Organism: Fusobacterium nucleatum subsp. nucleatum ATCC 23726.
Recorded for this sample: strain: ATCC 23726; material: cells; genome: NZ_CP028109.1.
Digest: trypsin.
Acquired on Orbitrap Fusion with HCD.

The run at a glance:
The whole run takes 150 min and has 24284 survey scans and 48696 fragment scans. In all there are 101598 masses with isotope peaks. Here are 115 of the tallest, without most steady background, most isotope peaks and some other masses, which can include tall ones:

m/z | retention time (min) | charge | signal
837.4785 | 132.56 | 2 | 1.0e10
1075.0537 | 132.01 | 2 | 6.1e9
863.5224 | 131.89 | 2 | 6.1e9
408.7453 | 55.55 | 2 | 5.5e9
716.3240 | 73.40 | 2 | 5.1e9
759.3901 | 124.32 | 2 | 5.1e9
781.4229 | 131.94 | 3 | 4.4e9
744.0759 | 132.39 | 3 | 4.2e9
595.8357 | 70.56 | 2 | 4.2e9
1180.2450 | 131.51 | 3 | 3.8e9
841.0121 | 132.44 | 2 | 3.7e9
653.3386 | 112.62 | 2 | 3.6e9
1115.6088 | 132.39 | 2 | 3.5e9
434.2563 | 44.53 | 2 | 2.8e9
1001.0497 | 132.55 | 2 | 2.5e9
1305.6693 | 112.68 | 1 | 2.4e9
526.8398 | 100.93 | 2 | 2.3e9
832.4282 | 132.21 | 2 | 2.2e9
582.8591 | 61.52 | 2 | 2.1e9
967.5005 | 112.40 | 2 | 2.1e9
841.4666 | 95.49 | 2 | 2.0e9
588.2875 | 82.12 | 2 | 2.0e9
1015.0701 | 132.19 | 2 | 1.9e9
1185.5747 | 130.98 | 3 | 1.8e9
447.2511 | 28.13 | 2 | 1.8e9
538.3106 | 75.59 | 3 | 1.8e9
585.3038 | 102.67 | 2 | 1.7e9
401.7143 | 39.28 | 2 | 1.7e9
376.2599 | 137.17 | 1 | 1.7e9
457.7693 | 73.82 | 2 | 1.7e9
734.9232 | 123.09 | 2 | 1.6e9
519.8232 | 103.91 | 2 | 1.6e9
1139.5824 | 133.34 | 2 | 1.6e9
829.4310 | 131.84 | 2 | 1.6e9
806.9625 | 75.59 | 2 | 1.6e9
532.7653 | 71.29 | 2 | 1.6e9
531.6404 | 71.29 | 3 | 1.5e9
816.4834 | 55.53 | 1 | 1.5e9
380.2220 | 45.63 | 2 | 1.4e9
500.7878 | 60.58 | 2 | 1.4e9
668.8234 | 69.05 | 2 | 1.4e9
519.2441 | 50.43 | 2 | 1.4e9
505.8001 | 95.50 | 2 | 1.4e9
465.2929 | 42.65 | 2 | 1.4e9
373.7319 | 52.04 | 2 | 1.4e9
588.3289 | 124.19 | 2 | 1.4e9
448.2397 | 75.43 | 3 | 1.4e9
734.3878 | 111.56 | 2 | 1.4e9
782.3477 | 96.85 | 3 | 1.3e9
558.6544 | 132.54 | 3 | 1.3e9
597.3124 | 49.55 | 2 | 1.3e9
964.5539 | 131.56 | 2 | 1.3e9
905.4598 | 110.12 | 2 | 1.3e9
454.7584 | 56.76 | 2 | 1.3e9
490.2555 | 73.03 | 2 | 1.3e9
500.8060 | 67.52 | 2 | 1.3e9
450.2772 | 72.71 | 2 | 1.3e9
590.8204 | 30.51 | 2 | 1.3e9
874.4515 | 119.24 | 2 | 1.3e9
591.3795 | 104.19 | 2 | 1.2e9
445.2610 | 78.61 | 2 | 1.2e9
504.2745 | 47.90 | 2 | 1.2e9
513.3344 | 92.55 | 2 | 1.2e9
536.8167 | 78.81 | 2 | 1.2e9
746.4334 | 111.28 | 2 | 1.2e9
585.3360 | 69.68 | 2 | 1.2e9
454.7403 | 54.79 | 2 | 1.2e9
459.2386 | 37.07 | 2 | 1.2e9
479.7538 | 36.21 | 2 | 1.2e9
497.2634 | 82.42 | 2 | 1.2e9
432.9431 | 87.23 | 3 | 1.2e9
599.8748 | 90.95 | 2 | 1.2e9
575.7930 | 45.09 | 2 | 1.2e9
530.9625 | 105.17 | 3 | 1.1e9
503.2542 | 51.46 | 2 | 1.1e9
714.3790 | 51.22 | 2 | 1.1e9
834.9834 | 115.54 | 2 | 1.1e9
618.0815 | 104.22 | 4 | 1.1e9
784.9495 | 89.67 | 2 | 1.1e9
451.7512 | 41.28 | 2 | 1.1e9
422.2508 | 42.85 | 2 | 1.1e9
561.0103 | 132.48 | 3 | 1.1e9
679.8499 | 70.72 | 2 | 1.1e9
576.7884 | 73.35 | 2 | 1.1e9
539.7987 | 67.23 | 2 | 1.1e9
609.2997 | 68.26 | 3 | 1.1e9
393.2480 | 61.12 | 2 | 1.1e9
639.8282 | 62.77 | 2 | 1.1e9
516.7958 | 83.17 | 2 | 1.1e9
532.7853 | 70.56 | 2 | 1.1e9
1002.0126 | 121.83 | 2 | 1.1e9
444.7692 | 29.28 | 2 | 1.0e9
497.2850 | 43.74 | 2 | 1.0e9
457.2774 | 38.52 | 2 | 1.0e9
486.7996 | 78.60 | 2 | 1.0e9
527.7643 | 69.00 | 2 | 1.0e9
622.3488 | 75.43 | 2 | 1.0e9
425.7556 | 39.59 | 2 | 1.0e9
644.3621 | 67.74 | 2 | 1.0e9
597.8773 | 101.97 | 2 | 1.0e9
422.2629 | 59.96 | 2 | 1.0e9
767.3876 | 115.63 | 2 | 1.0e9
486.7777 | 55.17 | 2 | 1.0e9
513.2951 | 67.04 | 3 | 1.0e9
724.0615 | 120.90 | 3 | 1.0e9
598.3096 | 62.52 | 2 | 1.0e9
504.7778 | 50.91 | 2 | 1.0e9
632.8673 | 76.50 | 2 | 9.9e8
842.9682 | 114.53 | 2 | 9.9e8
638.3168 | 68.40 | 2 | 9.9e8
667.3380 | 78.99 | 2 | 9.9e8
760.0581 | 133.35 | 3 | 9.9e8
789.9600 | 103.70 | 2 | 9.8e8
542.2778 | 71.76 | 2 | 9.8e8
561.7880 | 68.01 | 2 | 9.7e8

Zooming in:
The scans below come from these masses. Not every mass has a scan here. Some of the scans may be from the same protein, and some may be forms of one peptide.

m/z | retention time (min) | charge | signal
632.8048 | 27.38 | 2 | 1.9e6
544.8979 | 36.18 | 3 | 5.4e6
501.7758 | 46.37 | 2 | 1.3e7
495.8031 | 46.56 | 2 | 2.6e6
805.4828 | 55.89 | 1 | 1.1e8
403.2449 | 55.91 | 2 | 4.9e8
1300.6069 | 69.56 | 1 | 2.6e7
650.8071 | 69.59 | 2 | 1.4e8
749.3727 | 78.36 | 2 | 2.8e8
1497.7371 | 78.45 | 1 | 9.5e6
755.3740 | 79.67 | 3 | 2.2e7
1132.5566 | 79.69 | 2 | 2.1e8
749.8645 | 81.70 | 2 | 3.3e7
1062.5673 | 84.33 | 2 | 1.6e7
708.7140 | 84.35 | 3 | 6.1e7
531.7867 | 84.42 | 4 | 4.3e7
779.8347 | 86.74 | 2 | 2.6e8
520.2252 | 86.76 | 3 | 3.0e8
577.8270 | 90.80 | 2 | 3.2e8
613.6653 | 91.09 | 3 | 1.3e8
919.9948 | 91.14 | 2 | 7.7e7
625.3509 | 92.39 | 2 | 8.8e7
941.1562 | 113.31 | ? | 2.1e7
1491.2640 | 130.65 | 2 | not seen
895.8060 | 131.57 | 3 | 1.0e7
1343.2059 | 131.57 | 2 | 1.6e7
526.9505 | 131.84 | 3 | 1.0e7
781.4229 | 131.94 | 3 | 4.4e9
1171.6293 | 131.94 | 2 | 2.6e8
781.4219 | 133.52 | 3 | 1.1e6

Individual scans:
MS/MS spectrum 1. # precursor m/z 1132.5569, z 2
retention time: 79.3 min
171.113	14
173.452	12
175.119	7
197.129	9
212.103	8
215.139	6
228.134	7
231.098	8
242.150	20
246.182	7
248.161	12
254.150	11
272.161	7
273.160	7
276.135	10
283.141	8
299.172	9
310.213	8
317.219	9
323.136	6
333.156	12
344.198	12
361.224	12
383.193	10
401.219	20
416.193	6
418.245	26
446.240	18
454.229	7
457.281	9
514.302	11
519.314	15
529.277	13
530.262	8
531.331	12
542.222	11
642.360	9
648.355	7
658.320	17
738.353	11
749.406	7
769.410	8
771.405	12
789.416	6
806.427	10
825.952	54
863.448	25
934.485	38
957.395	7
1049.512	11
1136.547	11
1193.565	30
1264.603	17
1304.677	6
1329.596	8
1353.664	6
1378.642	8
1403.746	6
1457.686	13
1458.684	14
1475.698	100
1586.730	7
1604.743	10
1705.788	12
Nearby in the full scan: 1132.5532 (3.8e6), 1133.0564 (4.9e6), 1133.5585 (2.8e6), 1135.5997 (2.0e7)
Peak labels: {"y2": 246.182, "y3": 317.219, "y5": 519.314, "y6": 648.355, "y7": 749.406, "y8": 806.427, "y9": 863.448, "y10": 934.485, "y11": 1049.512, "y12": 1136.547, "y13": 1193.565, "y14": 1264.603, "y15": 1378.642, "y16": 1475.698, "y16++": 738.353, "y17": 1604.743, "y18": 1705.788, "b2": 171.113, "b3": 242.150, "b5": 446.240, "b8": 789.416, "b16": 1458.684, "y16-H2O": 1457.686, "y17-H2O": 1586.730, "b7-H2O": 642.360, "b8-H2O": 771.405, "a5": 418.245, "int LT-H2O": 197.129, "int PN": 212.103, "int LT": 215.139, "int TE": 231.098, "int GLT-H2O": 254.150, "int GLT": 272.161, "int GAF": 276.135, "int PNA": 283.141, "int GAFG": 333.156, "int PNAGSD": 542.222}
Assignment: LGAFGLTEPNAGSDAGGTETTAVK (confidence 0.99)
From: Rubredoxin (bcd, D5RDA0)

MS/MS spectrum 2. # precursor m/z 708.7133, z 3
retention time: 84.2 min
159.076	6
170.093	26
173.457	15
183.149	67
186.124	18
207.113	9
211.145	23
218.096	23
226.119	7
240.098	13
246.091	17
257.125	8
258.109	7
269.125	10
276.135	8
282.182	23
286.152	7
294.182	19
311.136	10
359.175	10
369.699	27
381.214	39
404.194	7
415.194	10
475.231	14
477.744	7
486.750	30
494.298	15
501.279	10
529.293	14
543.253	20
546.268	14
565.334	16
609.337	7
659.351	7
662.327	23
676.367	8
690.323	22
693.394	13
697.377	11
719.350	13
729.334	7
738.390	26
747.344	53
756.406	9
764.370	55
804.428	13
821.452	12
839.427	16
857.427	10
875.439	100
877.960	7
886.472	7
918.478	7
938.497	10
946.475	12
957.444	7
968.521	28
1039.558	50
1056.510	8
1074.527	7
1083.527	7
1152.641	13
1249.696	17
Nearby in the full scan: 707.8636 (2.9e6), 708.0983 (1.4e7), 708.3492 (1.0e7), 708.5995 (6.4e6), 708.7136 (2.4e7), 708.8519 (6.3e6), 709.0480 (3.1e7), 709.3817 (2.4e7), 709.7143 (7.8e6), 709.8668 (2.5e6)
Peak labels: {"y2": 294.182, "y3": 381.214, "y4": 494.298, "y5": 565.334, "y6": 693.394, "y7": 821.452, "y8": 968.521, "y9": 1039.558, "y10": 1152.641, "y11": 1249.696, "b2": 286.152, "b3": 415.194, "b4": 543.253, "b5": 690.323, "b6": 747.344, "b7": 875.439, "b8++": 486.750, "y6-NH3": 676.367, "y7-NH3": 804.428, "b2-NH3": 269.125, "b6-H2O": 729.334, "b7-H2O": 857.427, "b8-H2O++": 477.744, "a5": 662.327, "a6": 719.350, "int PI-CO": 183.149, "int GK": 186.124, "int PI": 211.145, "int EQ-H2O": 240.098, "int QQ": 257.125, "int EQ": 258.109, "int QF": 276.135, "int PIA": 282.182, "int FQQ": 404.194, "int AFQQ": 475.231}
Assignment: EREQFGKPIAFQQAISFK (confidence 0.99)
From: Rubredoxin (bcd, D5RDA0)

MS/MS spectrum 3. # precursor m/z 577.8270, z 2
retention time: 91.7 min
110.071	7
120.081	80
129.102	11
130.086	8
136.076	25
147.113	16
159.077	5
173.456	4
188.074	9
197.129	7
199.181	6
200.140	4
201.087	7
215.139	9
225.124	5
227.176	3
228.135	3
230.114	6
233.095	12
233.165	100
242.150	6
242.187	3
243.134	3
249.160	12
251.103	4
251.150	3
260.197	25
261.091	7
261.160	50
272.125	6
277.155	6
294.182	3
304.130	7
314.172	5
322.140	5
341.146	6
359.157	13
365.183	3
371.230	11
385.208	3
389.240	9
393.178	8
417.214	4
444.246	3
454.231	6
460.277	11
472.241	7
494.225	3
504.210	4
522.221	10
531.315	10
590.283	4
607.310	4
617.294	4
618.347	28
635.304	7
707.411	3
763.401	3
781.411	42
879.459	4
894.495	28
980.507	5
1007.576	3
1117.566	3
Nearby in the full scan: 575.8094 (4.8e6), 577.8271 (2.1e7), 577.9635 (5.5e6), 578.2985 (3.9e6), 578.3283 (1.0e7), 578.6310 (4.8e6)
Peak labels: {"y1": 147.113, "y2": 260.197, "y3": 389.240, "y4": 460.277, "y5": 531.315, "y6": 618.347, "y7": 781.411, "y8": 894.495, "y9": 1007.576, "b2": 261.160, "y1-H2O": 129.102, "y1-NH3": 130.086, "y2-H2O": 242.187, "y3-H2O": 371.230, "y7-H2O": 763.401, "a2": 233.165, "int SA": 159.077, "int LI-CO": 199.181, "int AE": 201.087, "int EL-CO": 215.139, "int EL-H2O": 225.124, "int LI": 227.176, "int SAA": 230.114, "int EL": 243.134, "int IY-CO": 249.160, "int YS": 251.103, "int AAE": 272.125, "int IY": 277.155, "int YSA-H2O": 304.130, "int AEL": 314.172, "int YSA": 322.140, "int SAAE": 359.157, "int AAEL": 385.208, "int YSAA": 393.178, "imm. F": 120.081, "imm. Y": 136.076}
Assignment: FLIYSAAELK (confidence 0.99)
From: Rubredoxin (bcd, D5RDA0)
Likely co-fragmented peptide: MELQLHTGDIGNYLK/3 at m/z 577.96, with b2 261.091, y6 707.411, y8 879.459, y9 980.507, y10 1117.566

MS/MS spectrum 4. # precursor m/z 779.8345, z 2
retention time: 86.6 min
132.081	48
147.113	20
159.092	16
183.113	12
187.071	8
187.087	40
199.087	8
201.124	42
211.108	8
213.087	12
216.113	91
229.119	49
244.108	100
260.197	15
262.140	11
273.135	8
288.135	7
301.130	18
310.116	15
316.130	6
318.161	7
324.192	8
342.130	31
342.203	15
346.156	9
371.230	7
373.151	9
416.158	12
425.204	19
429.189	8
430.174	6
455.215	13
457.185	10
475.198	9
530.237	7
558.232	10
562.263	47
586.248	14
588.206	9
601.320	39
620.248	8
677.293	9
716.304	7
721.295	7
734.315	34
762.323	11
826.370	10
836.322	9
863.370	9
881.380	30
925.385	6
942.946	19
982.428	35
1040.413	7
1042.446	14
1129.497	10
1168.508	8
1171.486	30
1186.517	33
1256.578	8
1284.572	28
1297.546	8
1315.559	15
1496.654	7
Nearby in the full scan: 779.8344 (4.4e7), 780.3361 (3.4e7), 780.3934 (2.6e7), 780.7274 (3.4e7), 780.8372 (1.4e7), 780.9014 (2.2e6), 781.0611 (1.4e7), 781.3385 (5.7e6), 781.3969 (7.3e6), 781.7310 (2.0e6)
Peak labels: {"y1": 147.113, "y2": 262.140, "y3": 425.204, "y4": 562.263, "y5": 677.293, "y6": 734.315, "y7": 881.380, "y8": 982.428, "y9": 1129.497, "y10": 1186.517, "y11": 1315.559, "b2": 244.108, "b3": 373.151, "b4": 430.174, "y6-H2O": 716.304, "y7-H2O": 863.370, "y10-H2O": 1168.508, "a2": 216.113, "int EG": 187.071, "int HY-CO": 273.135, "int WE-CO": 288.135, "int HY": 301.130, "int GDH": 310.116, "int WE": 316.130, "int DHY": 416.158, "int FGDH": 457.185, "imm. W": 159.092}
Assignment: GWEGFTFGDHYDK (confidence 0.99)
From: Rubredoxin (bcd, D5RDA0)

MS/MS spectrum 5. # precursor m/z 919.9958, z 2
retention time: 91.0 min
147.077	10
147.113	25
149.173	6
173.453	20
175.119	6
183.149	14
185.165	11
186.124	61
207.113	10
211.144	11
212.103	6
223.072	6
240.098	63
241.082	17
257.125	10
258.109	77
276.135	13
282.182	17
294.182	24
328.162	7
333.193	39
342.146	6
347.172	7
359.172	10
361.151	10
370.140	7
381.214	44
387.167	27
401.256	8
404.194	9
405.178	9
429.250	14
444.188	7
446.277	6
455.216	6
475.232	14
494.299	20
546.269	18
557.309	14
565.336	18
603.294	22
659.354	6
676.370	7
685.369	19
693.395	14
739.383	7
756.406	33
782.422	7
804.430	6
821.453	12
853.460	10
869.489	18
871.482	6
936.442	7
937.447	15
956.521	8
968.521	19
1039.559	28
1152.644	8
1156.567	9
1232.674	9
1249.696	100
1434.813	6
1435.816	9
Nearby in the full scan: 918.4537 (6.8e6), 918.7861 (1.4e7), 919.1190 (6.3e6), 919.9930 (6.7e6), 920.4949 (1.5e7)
Against scan 2, the neutral mass is about 285.14 Da lighter. Recurring here: scan 2's y4, y5, y6, y7, y8, y9, y10 and y11. Moved by the same mass: scan 2's b4 to 258.109 (b2 here), b5 to 405.178 (b3 here).
Peak labels: {"y1": 147.113, "y2": 294.182, "y3": 381.214, "y4": 494.299, "y5": 565.336, "y6": 693.395, "y7": 821.453, "y8": 968.521, "y9": 1039.559, "y10": 1152.644, "y11": 1249.696, "y13": 1434.813, "b2": 258.109, "b3": 405.178, "y6-NH3": 676.370, "y7-NH3": 804.430, "y11-NH3": 1232.674, "b2-H2O": 240.098, "b2-NH3": 241.082, "b3-H2O": 387.167, "b4-H2O": 444.188, "b7-H2O": 782.422, "b8-H2O": 853.460, "int PI-CO": 183.149, "int GK": 186.124, "int PI": 211.144, "int QQ": 257.125, "int QF": 276.135, "int PIA": 282.182, "int QQA": 328.162, "int FGK": 333.193, "int AFQ": 347.172, "int FQQ": 404.194, "int PIAF": 429.250, "int AFQQ": 475.232, "int PIAFQ": 557.309, "int PIAFQQ": 685.369, "y13 13C": 1435.816}
Assignment: EQFGKPIAFQQAISFK (confidence 0.99)
From: Rubredoxin (bcd, D5RDA0)

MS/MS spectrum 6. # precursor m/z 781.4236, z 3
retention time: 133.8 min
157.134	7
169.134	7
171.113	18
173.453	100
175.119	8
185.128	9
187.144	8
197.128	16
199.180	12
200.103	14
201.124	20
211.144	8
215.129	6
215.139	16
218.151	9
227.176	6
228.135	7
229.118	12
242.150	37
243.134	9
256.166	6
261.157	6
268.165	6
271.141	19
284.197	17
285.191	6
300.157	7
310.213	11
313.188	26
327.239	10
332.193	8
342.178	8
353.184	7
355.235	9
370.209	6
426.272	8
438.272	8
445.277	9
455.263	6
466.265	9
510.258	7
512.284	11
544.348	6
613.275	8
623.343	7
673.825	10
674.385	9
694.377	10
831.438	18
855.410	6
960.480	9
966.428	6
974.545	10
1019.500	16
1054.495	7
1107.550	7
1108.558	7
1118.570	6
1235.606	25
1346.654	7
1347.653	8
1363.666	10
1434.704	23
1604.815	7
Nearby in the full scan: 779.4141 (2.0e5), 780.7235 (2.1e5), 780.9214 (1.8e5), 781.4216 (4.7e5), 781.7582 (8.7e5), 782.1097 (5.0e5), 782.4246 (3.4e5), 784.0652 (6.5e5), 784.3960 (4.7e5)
Peak labels: {"y2": 218.151, "y4": 510.258, "y5": 623.343, "y6": 694.377, "y7": 831.438, "y8": 960.480, "y9": 1107.550, "y11": 1235.606, "y12": 1363.666, "y13": 1434.704, "y15": 1604.815, "b2": 171.113, "b3": 284.197, "b4": 355.235, "b5": 426.272, "y2-NH3": 201.124, "y12-NH3++": 673.825, "a4": 327.239, "int GIA": 242.150, "int IAA": 256.166, "int AAQ": 271.141, "int QAL": 313.188, "int AAQA": 342.178, "int QALG": 370.209, "y9 13C": 1108.558}
Assignment: IGIAAQALGIAQGAFEHALEYAK (confidence 0.99)
From: Rubredoxin (bcd, D5RDA0)

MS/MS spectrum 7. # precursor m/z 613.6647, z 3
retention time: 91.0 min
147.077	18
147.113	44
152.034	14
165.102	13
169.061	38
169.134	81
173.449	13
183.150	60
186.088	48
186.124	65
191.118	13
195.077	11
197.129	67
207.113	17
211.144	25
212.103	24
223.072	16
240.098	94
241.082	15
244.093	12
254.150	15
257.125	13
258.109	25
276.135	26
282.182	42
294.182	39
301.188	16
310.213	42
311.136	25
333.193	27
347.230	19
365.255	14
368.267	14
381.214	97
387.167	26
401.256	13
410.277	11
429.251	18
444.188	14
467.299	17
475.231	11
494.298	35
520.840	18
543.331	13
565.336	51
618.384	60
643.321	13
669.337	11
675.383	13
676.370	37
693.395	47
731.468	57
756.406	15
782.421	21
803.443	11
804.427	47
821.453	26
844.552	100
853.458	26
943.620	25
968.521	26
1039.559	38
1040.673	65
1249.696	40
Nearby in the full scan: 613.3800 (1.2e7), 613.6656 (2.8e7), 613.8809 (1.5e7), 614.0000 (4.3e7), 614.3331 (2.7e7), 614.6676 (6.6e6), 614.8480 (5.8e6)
Same neutral mass as scan 5, at another charge and at about the same time. Shared peaks include that scan's y3, y4, y5, y6, y7, y8, y9 and y11.
Peak labels: {"y1": 147.113, "y2": 294.182, "y3": 381.214, "y4": 494.298, "y5": 565.336, "y6": 693.395, "y7": 821.453, "y8": 968.521, "y9": 1039.559, "y11": 1249.696, "b2": 258.109, "y6-H2O": 675.383, "y6-NH3": 676.370, "y7-H2O": 803.443, "y7-NH3": 804.427, "b2-H2O": 240.098, "b2-NH3": 241.082, "b3-H2O": 387.167, "b4-H2O": 444.188, "b6-H2O": 669.337, "b7-H2O": 782.421, "b8-H2O": 853.458, "int PIA": 282.182, "int FGK": 333.193, "int KPIA": 410.277, "int PIAF": 429.251, "int AFQQ": 475.231}
Assignment: EQFGKPIAFQQAISFK (confidence 0.99)
From: Rubredoxin (bcd, D5RDA0)
Likely co-fragmented peptide: GQPVLIGTISIK/2 at m/z 613.38, with b2 186.088, y3 347.230, y6 618.384, y7 731.468, y8 844.552, y9 943.620, y10 1040.673

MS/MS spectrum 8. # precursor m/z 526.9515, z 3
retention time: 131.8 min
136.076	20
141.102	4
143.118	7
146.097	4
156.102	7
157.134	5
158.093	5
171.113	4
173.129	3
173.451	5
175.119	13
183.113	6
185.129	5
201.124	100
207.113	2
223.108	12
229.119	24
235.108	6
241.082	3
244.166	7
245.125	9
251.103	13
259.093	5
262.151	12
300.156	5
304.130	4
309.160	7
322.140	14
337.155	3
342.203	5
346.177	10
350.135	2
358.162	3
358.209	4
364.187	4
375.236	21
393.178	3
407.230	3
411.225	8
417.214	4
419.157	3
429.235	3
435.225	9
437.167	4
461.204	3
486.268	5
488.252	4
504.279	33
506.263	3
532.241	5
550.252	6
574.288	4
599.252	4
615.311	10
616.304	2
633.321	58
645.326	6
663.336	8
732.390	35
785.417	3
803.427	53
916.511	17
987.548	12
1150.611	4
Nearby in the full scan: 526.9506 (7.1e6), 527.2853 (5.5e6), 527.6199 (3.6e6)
Peak labels: {"y1": 175.119, "y2": 262.151, "y3": 375.236, "y4": 504.279, "y5": 633.321, "y6": 732.390, "y7": 803.427, "y8": 916.511, "y9": 987.548, "y10": 1150.611, "b2": 229.119, "b3": 342.203, "b4": 429.235, "b6": 663.336, "y1-NH3": 158.093, "y2-NH3": 245.125, "y3-NH3": 358.209, "y4-H2O": 486.268, "y5-H2O": 615.311, "y7-H2O": 785.417, "b4-H2O": 411.225, "b5-H2O": 574.288, "b6-H2O": 645.326, "a2": 201.124, "int AV-CO": 143.118, "int AI-CO": 157.134, "int AV": 171.113, "int AI": 185.129, "int YA-CO": 207.113, "int SY-CO": 223.108, "int YA": 235.108, "int EE-H2O": 241.082, "int SY": 251.103, "int EE": 259.093, "int AVE": 300.156, "int SYA-H2O": 304.130, "int SYA": 322.140, "int LSY-H2O": 346.177, "int VEE": 358.162, "int LSY": 364.187, "int LSYA": 435.225, "imm. Y": 136.076}
Assignment: DILSYAIAVEELSR (confidence 0.99)
From: Rubredoxin (bcd, D5RDA0)

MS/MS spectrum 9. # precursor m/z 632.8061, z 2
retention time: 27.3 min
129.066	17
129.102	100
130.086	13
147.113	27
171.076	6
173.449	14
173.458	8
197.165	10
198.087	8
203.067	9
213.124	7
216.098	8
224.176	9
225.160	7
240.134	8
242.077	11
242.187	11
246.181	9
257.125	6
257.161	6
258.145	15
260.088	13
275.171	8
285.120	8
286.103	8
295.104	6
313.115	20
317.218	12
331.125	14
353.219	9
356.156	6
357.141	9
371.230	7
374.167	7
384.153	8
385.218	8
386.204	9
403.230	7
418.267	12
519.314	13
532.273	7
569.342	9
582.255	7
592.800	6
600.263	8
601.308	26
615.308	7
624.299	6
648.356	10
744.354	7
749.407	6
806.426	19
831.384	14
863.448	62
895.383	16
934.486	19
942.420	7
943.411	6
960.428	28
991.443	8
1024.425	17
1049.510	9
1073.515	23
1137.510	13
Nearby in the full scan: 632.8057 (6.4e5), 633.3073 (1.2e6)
Relative to scan 1, this peptide measures about 999.50 Da lighter. Shared peaks include that scan's y3, y5, y6, y7, y8, y9, y10 and y11.
Peak labels: {"y1": 147.113, "y2": 246.181, "y3": 317.218, "y4": 418.267, "y5": 519.314, "y6": 648.356, "y7": 749.407, "y8": 806.426, "y9": 863.448, "y10": 934.486, "y11": 1049.510, "b2": 129.066, "b3": 216.098, "b4": 331.125, "y1-H2O": 129.102, "y1-NH3": 130.086, "b3-H2O": 198.087, "b4-H2O": 313.115, "b5-H2O": 384.153, "int GSD-H2O": 242.077, "int GSD": 260.088}
Assignment: AGSDAGGTETTAVK (confidence 0.99)
From: Rubredoxin (bcd, D5RDA0)

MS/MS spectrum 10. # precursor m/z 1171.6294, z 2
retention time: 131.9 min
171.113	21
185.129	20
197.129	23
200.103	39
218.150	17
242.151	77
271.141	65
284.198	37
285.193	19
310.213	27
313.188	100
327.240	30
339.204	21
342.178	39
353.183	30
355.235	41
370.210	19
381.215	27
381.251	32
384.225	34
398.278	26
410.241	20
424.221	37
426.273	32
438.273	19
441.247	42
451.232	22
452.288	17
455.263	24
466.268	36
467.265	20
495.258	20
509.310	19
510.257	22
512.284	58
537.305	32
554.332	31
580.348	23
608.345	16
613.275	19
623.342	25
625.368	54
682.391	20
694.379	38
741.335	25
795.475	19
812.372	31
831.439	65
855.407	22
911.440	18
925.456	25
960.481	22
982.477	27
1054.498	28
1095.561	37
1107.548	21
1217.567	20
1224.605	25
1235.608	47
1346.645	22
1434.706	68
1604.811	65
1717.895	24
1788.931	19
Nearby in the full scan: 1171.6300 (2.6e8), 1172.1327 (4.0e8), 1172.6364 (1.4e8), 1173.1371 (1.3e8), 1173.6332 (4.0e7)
The same neutral mass as scan 6, at another charge, but 2 min earlier. The peaks in common include scan 6's y5, y6, y7, y8, y9, y11, y13 and y15.
Peak labels: {"y2": 218.150, "y3": 381.215, "y4": 510.257, "y5": 623.342, "y6": 694.379, "y7": 831.439, "y8": 960.481, "y9": 1107.548, "y11": 1235.608, "y13": 1434.706, "y15": 1604.811, "y16": 1717.895, "y17": 1788.931, "b2": 171.113, "b3": 284.198, "b4": 355.235, "b5": 426.273, "b6": 554.332, "b7": 625.368, "b9": 795.475, "y12-NH3": 1346.645, "b6-NH3": 537.305, "b7-NH3": 608.345, "a4": 327.240, "a5": 398.278, "int GIA": 242.151, "int AAQ": 271.141, "int QAL": 313.188, "int AAQA": 342.178, "int QALG": 370.210, "int IAAQ": 384.225, "int EHAL": 451.232}
Assignment: IGIAAQALGIAQGAFEHALEYAK (confidence 0.99)
From: Rubredoxin (bcd, D5RDA0)

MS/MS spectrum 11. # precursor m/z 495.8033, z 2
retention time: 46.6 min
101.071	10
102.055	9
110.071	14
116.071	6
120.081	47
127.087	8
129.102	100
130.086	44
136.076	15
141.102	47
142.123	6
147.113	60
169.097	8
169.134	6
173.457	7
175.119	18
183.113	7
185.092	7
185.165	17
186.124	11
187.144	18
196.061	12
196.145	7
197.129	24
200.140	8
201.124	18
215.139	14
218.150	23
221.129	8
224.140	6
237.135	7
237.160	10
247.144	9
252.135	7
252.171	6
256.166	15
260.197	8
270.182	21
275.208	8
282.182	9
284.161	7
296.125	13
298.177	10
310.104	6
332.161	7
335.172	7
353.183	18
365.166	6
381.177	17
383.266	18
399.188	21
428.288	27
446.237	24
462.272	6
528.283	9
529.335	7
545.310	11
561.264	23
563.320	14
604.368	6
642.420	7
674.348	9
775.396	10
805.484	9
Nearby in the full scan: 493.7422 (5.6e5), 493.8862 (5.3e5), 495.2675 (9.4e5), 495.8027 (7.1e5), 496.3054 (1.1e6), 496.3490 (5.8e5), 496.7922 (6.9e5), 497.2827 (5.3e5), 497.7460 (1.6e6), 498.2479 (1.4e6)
Peak labels: {"y1": 147.113, "y2": 218.150, "y4": 428.288, "y5": 529.335, "y6": 642.420, "y7": 805.484, "b1": 186.124, "b3": 462.272, "b4": 563.320, "y1-H2O": 129.102, "y1-NH3": 130.086, "y2-H2O": 200.140, "y2-NH3": 201.124, "y5-H2O++": 256.166, "b2-NH3": 332.161, "b4-H2O": 545.310, "int PLA": 282.182, "imm. Y": 136.076}
Assignment: (cam)-KYLTPLAK (confidence 0.65); K(cam)YLTPLAK (confidence 0.25)
Same sequence; the site is what is uncertain.
From: Rubredoxin (bcd, D5RDA0)

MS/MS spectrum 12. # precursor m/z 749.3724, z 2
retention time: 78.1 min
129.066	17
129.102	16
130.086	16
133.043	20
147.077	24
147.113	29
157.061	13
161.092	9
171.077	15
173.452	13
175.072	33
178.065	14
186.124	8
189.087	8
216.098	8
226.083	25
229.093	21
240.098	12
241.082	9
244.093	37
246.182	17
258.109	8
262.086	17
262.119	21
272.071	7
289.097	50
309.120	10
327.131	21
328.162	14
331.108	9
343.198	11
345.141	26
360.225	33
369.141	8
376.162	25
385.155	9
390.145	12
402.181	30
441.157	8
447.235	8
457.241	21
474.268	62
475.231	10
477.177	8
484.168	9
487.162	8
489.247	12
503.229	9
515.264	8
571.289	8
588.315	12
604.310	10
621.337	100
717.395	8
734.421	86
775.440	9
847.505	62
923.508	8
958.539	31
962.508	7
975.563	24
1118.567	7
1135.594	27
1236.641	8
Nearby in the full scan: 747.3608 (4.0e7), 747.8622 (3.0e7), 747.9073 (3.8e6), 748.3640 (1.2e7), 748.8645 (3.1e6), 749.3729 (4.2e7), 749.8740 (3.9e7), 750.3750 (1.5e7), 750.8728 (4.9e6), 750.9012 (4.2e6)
Peak labels: {"y1": 147.113, "y2": 246.182, "y3": 360.225, "y4": 474.268, "y5": 621.337, "y6": 734.421, "y7": 847.505, "y8": 975.563, "y9": 1135.594, "y10": 1236.641, "b2": 175.072, "y1-H2O": 129.102, "y1-NH3": 130.086, "y3-NH3": 343.198, "y4-NH3": 457.241, "y5-NH3": 604.310, "y6-NH3": 717.395, "y8-NH3": 958.539, "y9-NH3": 1118.567, "b2-H2O": 157.061, "b3-H2O": 244.093, "b4-H2O": 345.141, "a2": 147.077, "int ST-CO": 161.092, "int ST-H2O": 171.077, "int ST": 189.087, "int NN": 229.093, "int TC(cam)": 262.086, "int FN": 262.119, "int C(cam)Q": 289.097, "int NNV": 328.162, "int FNN": 376.162, "int TC(cam)Q": 390.145, "int C(cam)QL": 402.181, "int FNNV": 475.231, "int STC(cam)Q": 477.177, "int LFNN": 489.247, "int TC(cam)QL": 503.229, "int C(cam)QLL": 515.264, "imm. C(cam)": 133.043}
Assignment: SSSTC(cam)QLLFNNVK (confidence 0.99)
From: Rubredoxin (bcd, D5RDA0)

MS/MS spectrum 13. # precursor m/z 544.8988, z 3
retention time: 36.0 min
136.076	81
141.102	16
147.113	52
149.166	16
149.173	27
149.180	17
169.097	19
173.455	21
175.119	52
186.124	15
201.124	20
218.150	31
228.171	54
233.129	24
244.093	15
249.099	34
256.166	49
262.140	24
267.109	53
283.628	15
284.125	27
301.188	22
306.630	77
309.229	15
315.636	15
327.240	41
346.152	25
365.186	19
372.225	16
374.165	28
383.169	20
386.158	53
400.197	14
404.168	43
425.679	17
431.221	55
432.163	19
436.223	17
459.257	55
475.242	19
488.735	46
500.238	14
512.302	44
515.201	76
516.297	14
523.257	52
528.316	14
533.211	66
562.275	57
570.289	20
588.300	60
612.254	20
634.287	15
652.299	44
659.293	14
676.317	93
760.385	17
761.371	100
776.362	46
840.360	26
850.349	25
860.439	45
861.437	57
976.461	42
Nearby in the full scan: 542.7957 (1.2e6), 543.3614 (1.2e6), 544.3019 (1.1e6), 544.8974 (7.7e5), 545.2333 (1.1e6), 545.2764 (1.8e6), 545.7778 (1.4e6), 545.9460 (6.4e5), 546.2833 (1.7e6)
Peak labels: {"y1": 147.113, "y2": 218.150, "y3": 365.186, "y4": 436.223, "y5": 523.257, "y6": 652.299, "y8": 840.360, "b2": 267.109, "b3": 404.168, "b4": 533.211, "b5++": 315.636, "b7": 850.349, "b7++": 425.679, "y2-NH3": 201.124, "y3-CH4SO": 301.188, "y4-CH4SO": 372.225, "y5-CH4SO": 459.257, "y6-CH4SO": 588.300, "y6-H2O": 634.287, "y7-H2O++": 383.169, "y8-CH4SO": 776.362, "b2-H2O": 249.099, "b3-H2O": 386.158, "b4-H2O": 515.201, "b5-H2O": 612.254, "b5-H2O++": 306.630, "imm. Y": 136.076}
Assignment: EHHEPYGMESAM(ox)AK (confidence 0.99)
From: Rubredoxin (bcd, D5RDA0)

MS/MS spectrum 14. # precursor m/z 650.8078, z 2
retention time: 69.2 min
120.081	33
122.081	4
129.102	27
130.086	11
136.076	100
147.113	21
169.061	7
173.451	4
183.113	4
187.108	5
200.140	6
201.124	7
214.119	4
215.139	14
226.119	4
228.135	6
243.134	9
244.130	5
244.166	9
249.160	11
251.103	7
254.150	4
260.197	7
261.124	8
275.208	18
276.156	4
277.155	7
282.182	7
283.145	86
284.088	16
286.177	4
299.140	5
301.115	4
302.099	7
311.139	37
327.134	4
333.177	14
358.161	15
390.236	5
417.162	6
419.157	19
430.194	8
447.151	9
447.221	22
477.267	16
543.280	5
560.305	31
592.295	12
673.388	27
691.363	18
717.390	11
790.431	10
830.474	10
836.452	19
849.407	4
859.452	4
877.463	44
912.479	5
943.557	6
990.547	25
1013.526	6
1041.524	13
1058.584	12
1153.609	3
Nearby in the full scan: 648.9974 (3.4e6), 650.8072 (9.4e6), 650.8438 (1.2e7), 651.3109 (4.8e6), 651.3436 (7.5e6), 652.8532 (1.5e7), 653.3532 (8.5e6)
Peak labels: {"y1": 147.113, "y2": 276.156, "y3": 333.177, "y4": 447.221, "y5": 560.305, "y6": 673.388, "y7": 836.452, "b3": 302.099, "y1-H2O": 129.102, "y1-NH3": 130.086, "y4-NH3": 430.194, "y5-NH3": 543.280, "b2-H2O": 169.061, "b3-H2O": 284.088, "b4-H2O": 447.151, "int NGE": 301.115, "imm. Y": 136.076}
Assignment: EGDYYILNGEK (confidence 0.99)
From: Rubredoxin (bcd, D5RDA0)
Likely co-fragmented peptide: FYISVVDSDKK/2 at m/z 650.84, with y2 275.208, b2 311.139, y3 390.236, y4 477.267, y5 592.295, y6 691.363, y7 790.431, y8 877.463, y9 990.547, y10 1153.609

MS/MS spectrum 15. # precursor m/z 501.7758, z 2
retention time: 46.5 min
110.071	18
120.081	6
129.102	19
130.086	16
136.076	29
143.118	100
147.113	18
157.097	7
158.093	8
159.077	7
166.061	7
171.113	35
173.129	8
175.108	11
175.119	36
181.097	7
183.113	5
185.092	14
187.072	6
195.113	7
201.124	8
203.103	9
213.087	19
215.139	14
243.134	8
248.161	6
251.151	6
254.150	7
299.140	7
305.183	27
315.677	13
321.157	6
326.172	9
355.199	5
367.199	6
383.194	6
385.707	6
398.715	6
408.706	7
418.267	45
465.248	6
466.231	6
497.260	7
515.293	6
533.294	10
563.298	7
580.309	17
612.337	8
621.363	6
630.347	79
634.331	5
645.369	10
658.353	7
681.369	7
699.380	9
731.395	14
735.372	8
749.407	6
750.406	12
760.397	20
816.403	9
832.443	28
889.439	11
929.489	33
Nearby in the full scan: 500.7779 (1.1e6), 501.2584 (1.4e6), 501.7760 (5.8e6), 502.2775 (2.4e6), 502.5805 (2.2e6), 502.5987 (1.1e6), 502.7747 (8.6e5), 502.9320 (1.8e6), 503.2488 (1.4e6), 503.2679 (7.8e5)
Peak labels: {"y1": 147.113, "y2": 248.161, "y3": 305.183, "y4": 418.267, "y5": 533.294, "y6": 630.347, "y6++": 315.677, "y7": 731.395, "y8": 832.443, "b2": 171.113, "y1-H2O": 129.102, "y1-NH3": 130.086, "y6-H2O": 612.337, "b3-H2O": 254.150, "b4-H2O": 355.199, "a2": 143.118, "int GT": 159.077, "int VT-CO": 173.129, "int TT-CO": 175.108, "int VT-H2O": 183.113, "int PD-CO": 185.092, "int VT": 201.124, "int TT": 203.103, "int PD": 213.087, "int PDI": 326.172, "int PDIG": 383.194}
Assignment: AVTTPDIGTK (confidence 0.99)
From: Rubredoxin (bcd, D5RDA0)

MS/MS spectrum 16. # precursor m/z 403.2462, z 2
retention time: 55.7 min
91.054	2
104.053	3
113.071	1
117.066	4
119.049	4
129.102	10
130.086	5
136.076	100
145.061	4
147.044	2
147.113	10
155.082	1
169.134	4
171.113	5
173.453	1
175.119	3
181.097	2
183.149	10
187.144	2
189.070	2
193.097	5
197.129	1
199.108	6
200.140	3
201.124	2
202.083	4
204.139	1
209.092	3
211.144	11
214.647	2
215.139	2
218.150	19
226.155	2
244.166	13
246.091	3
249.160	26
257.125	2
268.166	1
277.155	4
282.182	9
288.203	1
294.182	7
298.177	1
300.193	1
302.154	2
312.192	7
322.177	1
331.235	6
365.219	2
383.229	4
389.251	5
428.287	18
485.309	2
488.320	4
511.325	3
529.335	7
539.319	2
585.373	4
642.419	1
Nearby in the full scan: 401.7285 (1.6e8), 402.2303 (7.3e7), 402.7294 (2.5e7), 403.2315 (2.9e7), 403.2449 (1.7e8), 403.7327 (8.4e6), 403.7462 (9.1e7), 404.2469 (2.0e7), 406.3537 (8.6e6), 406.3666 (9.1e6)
Peak labels: {"y1": 147.113, "y2": 218.150, "y3": 331.235, "y4": 428.287, "y4++": 214.647, "y5": 529.335, "y6": 642.419, "b2": 277.155, "y1-H2O": 129.102, "y1-NH3": 130.086, "y2-H2O": 200.140, "y2-NH3": 201.124, "y5-H2O": 511.325, "a2": 249.160, "int TP-CO": 171.113, "int TP-H2O": 181.097, "int PL-CO": 183.149, "int LT-CO": 187.144, "int LT-H2O": 197.129, "int TP": 199.108, "int PL": 211.144, "int LT": 215.139, "int PLA": 282.182, "int LTP-H2O": 294.182, "int LTP": 312.192, "int TPLA": 383.229, "imm. Y": 136.076}
Assignment: YLTPLAK (confidence 0.99)
From: Rubredoxin (bcd, D5RDA0)

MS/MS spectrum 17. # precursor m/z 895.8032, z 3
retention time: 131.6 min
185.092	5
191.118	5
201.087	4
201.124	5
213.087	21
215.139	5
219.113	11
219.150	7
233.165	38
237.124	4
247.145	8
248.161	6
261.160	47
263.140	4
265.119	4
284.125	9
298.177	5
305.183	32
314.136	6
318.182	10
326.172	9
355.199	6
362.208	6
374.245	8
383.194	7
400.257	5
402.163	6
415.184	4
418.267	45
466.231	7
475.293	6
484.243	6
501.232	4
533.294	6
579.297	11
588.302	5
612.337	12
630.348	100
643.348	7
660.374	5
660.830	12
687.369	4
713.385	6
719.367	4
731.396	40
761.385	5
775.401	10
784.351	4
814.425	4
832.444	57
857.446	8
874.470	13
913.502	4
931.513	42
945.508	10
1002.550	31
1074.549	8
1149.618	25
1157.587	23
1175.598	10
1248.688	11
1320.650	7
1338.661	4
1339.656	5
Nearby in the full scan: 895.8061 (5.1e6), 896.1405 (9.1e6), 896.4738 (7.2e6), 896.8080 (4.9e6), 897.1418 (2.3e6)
Compared with scan 15, this peptide measures about 1682.85 Da heavier. Recurring here: scan 15's y2, y3, y4, y5, y6, y7 and y8.
Peak labels: {"y2": 248.161, "y3": 305.183, "y4": 418.267, "y5": 533.294, "y6": 630.348, "y7": 731.396, "y8": 832.444, "y9": 931.513, "y10": 1002.550, "y11": 1149.618, "y12": 1248.688, "b2": 261.160, "b3": 374.245, "b4": 475.293, "b6": 660.374, "b7": 775.401, "b8": 874.470, "b9": 945.508, "b10": 1074.549, "b11": 1175.598, "b12": 1338.661, "y4-H2O": 400.257, "y4-NH3++": 201.124, "y6-H2O": 612.337, "y7-H2O": 713.385, "y8-H2O": 814.425, "y9-H2O": 913.502, "b6-NH3": 643.348, "b8-NH3": 857.446, "b11-H2O": 1157.587, "b12-H2O": 1320.650, "a2": 233.165, "int PD-CO": 185.092, "int FA-CO": 191.118, "int AE": 201.087, "int PD": 213.087, "int IT": 215.139, "int FA": 219.113, "int VF-CO": 219.150, "int TY-CO": 237.124, "int VF": 247.145, "int YV": 263.140, "int TY": 265.119, "int TPD": 314.136, "int VFA": 318.182, "int PDI": 326.172, "int FIT": 362.208, "int PDIG": 383.194, "int TNAD": 402.163, "int DVAE": 415.184, "int PDIGT": 484.243, "b12 13C": 1339.656}
Assignment: IFITNADVAETYVVFAVTTPDIGTK (confidence 0.99)
From: Rubredoxin (bcd, D5RDA0)

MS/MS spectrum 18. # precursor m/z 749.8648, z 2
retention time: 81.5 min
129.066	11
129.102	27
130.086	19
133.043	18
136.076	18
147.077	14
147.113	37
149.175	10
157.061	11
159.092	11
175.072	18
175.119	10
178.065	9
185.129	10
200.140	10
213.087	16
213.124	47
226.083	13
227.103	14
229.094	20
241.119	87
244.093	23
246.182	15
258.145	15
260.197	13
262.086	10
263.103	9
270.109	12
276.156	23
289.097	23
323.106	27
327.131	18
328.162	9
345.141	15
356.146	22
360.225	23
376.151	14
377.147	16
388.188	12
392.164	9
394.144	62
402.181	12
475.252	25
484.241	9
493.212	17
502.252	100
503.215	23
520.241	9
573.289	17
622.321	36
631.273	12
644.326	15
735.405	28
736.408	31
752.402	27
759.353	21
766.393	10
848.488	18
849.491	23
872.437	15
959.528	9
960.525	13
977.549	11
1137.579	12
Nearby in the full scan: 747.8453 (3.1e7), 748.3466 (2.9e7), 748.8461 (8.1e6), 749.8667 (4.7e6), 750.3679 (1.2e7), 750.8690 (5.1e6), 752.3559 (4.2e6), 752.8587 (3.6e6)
Against scan 12, the neutral mass is about 0.98 Da heavier. The peaks in common include scan 12's b2, y1, y2 and y3. Shifted by that mass: that scan's y4 to 475.252, y5 to 622.321, y6 to 735.405, y7 to 848.488.
Peak labels: {"y1": 147.113, "y2": 246.182, "y3": 360.225, "y4": 475.252, "y5": 622.321, "y6": 735.405, "y7": 848.488, "b2": 175.072, "y1-H2O": 129.102, "y1-NH3": 130.086, "y8-NH3": 959.528, "b2-H2O": 157.061, "b3-H2O": 244.093, "b4-H2O": 345.141, "a2": 147.077, "int FN(deam)N": 377.147, "int C(cam)QL": 402.181, "imm. C(cam)": 133.043}
Assignment: SSSTC(cam)QLLFN(deam)NVK (confidence 0.90); SSSTC(cam)QLLFNN(deam)VK (confidence 0.05)
Same sequence; the site is what is uncertain.
From: Rubredoxin (bcd, D5RDA0)

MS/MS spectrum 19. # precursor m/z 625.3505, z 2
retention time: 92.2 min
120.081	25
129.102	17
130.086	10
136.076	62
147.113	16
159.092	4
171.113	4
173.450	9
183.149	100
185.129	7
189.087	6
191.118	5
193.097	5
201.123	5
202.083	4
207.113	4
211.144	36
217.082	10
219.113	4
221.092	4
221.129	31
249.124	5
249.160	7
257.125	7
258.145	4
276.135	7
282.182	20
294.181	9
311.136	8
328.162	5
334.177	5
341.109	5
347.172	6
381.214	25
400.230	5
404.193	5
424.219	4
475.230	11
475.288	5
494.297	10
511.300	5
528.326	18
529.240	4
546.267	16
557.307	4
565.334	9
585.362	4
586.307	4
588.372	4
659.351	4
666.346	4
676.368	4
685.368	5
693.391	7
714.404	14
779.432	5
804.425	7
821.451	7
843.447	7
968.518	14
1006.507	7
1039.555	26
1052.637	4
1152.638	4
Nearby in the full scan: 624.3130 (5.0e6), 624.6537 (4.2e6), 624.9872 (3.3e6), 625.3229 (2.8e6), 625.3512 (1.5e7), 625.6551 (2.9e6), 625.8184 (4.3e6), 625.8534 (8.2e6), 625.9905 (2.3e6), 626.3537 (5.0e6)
Relative to scan 7, this peptide measures about 589.29 Da lighter. The peaks in common include scan 7's y2, y3, y4, y5, y6, y7, y8 and y9.
Peak labels: {"y1": 147.113, "y2": 294.181, "y3": 381.214, "y4": 494.297, "y5": 565.334, "y6": 693.391, "y7": 821.451, "y8": 968.518, "y9": 1039.555, "y10": 1152.638, "b2": 211.144, "b3": 282.182, "b5": 557.307, "b6": 685.368, "y1-H2O": 129.102, "y1-NH3": 130.086, "y6-NH3": 676.368, "y7-NH3": 804.425, "a2": 183.149, "int IA": 185.129, "int AF-CO": 191.118, "int IS": 201.123, "int AF": 219.113, "int QQ": 257.125, "int FQ": 276.135, "int QQA": 328.162, "int AFQ": 347.172, "int FQQ": 404.193, "int AFQQ": 475.230, "imm. F": 120.081}
Assignment: PIAFQQAISFK (confidence 0.99)
From: Rubredoxin (bcd, D5RDA0)

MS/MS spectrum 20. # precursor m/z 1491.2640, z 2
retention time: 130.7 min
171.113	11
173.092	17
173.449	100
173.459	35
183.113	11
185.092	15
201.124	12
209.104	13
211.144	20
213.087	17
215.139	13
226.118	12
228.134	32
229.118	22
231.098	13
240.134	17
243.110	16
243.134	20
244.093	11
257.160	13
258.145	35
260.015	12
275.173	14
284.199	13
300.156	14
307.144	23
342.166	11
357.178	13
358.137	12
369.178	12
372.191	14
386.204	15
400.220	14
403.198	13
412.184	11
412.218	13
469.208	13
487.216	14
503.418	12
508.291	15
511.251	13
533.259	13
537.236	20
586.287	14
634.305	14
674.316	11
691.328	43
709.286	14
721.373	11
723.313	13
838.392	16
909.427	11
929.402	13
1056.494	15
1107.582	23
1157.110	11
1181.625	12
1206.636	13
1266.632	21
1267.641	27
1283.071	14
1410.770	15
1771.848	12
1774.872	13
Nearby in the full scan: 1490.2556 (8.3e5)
Peak labels: {"y2": 275.173, "y4": 533.259, "y5": 634.305, "y6": 691.328, "y7": 838.392, "y8": 909.427, "y9": 1056.494, "y11": 1266.632, "b6": 487.216, "b7": 586.287, "b12": 1107.582, "b13": 1206.636, "y2-H2O": 257.160, "y2-NH3": 258.145, "y3-H2O": 386.204, "b5-H2O": 412.184, "b6-H2O": 469.208, "y11 13C": 1267.641}
Assignment: VDGGTGVILSAHVSLGSYPIFAFGTEEQK picked at isotope +2 (confidence 0.90)
From: Rubredoxin (bcd, D5RDA0)

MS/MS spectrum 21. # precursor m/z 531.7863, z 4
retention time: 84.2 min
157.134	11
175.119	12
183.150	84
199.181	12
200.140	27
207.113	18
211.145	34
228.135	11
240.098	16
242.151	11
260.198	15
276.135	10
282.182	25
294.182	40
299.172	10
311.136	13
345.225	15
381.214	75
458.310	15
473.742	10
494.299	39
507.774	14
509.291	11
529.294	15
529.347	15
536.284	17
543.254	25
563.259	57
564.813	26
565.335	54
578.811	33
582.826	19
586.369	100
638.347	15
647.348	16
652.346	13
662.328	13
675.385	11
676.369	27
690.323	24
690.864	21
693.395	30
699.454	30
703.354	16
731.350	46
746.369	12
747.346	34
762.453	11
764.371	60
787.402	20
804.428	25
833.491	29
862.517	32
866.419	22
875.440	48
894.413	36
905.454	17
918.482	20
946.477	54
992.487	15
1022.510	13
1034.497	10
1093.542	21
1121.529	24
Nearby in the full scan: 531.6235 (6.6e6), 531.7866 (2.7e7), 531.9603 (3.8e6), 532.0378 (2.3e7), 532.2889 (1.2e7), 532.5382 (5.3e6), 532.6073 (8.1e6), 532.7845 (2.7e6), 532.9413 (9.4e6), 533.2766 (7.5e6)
Same neutral mass as scan 2, at another charge and at about the same time. Recurring here: scan 2's b5, b6, b7, y2, y3, y4, y5 and y6.
Peak labels: {"y2": 294.182, "y3": 381.214, "y4": 494.299, "y5": 565.335, "y6": 693.395, "b4": 543.254, "b5": 690.323, "b6": 747.346, "b7": 875.440, "b10++": 578.811, "b11++": 652.346, "y6-H2O": 675.385, "y6-NH3": 676.369, "y7-NH3": 804.428, "a5": 662.328, "int PIA": 282.182}
Assignment: EREQFGKPIAFQQAISFK (confidence 0.99)
From: Rubredoxin (bcd, D5RDA0)

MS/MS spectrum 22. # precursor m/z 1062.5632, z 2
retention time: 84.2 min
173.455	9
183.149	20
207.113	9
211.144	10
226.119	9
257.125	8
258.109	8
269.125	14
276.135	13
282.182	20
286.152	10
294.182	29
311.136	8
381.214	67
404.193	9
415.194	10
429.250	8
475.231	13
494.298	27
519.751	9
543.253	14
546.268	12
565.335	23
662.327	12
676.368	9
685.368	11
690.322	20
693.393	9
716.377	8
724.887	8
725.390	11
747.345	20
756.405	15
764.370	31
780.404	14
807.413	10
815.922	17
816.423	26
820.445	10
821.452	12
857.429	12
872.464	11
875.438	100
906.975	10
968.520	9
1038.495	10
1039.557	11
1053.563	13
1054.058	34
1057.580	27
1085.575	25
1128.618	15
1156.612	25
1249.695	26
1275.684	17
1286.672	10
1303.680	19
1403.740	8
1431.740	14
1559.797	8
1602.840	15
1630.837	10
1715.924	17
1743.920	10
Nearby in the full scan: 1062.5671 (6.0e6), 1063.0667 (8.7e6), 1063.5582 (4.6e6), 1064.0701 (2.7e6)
Same neutral mass as scan 21, at another charge and at about the same time. The peaks in common include scan 21's b5, b6, b7, y2, y3, y4, y5 and y6.
Peak labels: {"y2": 294.182, "y3": 381.214, "y4": 494.298, "y5": 565.335, "y6": 693.393, "y7": 821.452, "y8": 968.520, "y9": 1039.557, "y11": 1249.695, "b2": 286.152, "b3": 415.194, "b4": 543.253, "b5": 690.322, "b6": 747.345, "b7": 875.438, "b9": 1085.575, "b10": 1156.612, "b11": 1303.680, "b12": 1431.740, "b12++": 716.377, "b13": 1559.797, "b13++": 780.404, "b14": 1630.837, "b14++": 815.922, "b15": 1743.920, "b15++": 872.464, "y6-NH3": 676.368, "b2-NH3": 269.125, "b7-H2O": 857.429, "b14-NH3++": 807.413, "b16-H2O++": 906.975, "a5": 662.327, "a9": 1057.580, "a10": 1128.618, "a11": 1275.684, "a12": 1403.740, "a14": 1602.840, "a15": 1715.924, "parent-H2O++": 1053.563, "parent-NH3++": 1054.058, "int PI-CO": 183.149, "int PI": 211.144, "int QQ": 257.125, "int EQ": 258.109, "int QF": 276.135, "int PIA": 282.182, "int FQQ": 404.193, "int PIAF": 429.250, "int AFQQ": 475.231, "int PIAFQQ": 685.368, "b14++ 13C": 816.423}
Assignment: EREQFGKPIAFQQAISFK (confidence 0.99)
From: Rubredoxin (bcd, D5RDA0)

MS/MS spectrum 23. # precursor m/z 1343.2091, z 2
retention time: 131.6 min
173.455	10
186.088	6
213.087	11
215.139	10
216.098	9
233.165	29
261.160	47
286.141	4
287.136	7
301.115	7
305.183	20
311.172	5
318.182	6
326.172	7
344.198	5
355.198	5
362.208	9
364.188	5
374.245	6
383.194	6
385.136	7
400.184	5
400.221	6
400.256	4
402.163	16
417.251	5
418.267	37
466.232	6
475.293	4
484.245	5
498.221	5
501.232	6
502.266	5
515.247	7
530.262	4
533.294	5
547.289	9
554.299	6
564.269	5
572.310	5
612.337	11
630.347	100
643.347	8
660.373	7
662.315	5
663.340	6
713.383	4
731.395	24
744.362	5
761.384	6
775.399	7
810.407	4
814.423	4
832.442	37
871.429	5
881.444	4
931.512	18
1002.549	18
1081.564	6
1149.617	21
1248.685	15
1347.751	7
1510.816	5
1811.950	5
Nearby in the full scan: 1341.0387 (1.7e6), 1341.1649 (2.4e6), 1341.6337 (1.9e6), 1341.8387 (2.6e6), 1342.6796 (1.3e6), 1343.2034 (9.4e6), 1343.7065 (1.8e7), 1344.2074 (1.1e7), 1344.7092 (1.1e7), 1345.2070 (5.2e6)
Same neutral mass as scan 17, in a different charge state and at about the same time. Recurring here: scan 17's y5, y6, y7, y8, y9, y10, y11 and y12.
Peak labels: {"y3": 305.183, "y4": 418.267, "y5": 533.294, "y6": 630.347, "y7": 731.395, "y8": 832.442, "y9": 931.512, "y10": 1002.549, "y11": 1149.617, "y12": 1248.685, "y13": 1347.751, "y14": 1510.816, "y17": 1811.950, "b2": 261.160, "b3": 374.245, "b4": 475.293, "b6": 660.373, "b7": 775.399, "y4-H2O": 400.256, "y6-H2O": 612.337, "y7-H2O": 713.383, "b5-NH3": 572.310, "b6-NH3": 643.347, "a2": 233.165, "int NA": 186.088, "int PD": 213.087, "int IT": 215.139, "int TN": 216.098, "int ADV": 286.141, "int TNA": 287.136, "int NAD": 301.115, "int VFA": 318.182, "int PDI": 326.172, "int FIT-H2O": 344.198, "int FIT": 362.208, "int TYV": 364.188, "int PDIG": 383.194, "int NADV": 400.184, "int ITNA": 400.221, "int TNAD": 402.163, "int VVFA": 417.251, "int PDIGT": 484.245}
Assignment: IFITNADVAETYVVFAVTTPDIGTK (confidence 0.99)
From: Rubredoxin (bcd, D5RDA0)

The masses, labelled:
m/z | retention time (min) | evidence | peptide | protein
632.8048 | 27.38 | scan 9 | AGSDAGGTETTAVK | bcd
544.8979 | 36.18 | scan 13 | EHHEPYGMESAM(ox)AK | bcd
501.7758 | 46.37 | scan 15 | AVTTPDIGTK | bcd
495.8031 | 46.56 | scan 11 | (cam)-KYLTPLAK (site uncertain) | bcd
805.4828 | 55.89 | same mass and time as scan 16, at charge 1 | YLTPLAK | bcd
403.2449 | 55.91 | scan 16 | YLTPLAK | bcd
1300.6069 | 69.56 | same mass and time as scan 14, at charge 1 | EGDYYILNGEK | bcd
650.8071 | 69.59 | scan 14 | EGDYYILNGEK | bcd
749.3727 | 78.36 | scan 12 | SSSTC(cam)QLLFNNVK | bcd
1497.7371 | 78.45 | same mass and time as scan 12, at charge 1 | SSSTC(cam)QLLFNNVK | bcd
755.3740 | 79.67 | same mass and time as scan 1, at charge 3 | LGAFGLTEPNAGSDAGGTETTAVK | bcd
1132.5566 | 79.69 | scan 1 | LGAFGLTEPNAGSDAGGTETTAVK | bcd
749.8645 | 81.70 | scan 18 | SSSTC(cam)QLLFN(deam)NVK (site uncertain) | bcd
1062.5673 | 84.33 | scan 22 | EREQFGKPIAFQQAISFK | bcd
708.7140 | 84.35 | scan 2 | EREQFGKPIAFQQAISFK | bcd
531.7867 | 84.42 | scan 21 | EREQFGKPIAFQQAISFK | bcd
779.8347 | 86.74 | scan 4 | GWEGFTFGDHYDK | bcd
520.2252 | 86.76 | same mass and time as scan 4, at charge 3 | GWEGFTFGDHYDK | bcd
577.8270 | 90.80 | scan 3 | FLIYSAAELK | bcd
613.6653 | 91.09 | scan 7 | EQFGKPIAFQQAISFK | bcd
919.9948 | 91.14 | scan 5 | EQFGKPIAFQQAISFK | bcd
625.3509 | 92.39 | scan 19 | PIAFQQAISFK | bcd
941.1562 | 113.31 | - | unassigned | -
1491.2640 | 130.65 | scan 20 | VDGGTGVILSAHVSLGSYPIFAFGTEEQK picked at isotope +2 | bcd
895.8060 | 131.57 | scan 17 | IFITNADVAETYVVFAVTTPDIGTK | bcd
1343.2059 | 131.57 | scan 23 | IFITNADVAETYVVFAVTTPDIGTK | bcd
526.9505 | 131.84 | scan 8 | DILSYAIAVEELSR | bcd
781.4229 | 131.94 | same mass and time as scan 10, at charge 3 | IGIAAQALGIAQGAFEHALEYAK | bcd
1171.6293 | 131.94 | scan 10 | IGIAAQALGIAQGAFEHALEYAK | bcd
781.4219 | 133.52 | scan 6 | IGIAAQALGIAQGAFEHALEYAK | bcd

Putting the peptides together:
- Scans 1, 2, 3, 4, 5, 6, 7, 8, 9, 10, 11, 12, 13, 14, 15, 16, 17, 18, 19, 20, 21, 22 and 23: 17 peptides of Rubredoxin (bcd, D5RDA0). These scans cover residues 65-107, 109-116, 120-179, 189-201, 206-218, 244-284 and 297-320 of its 636 residues.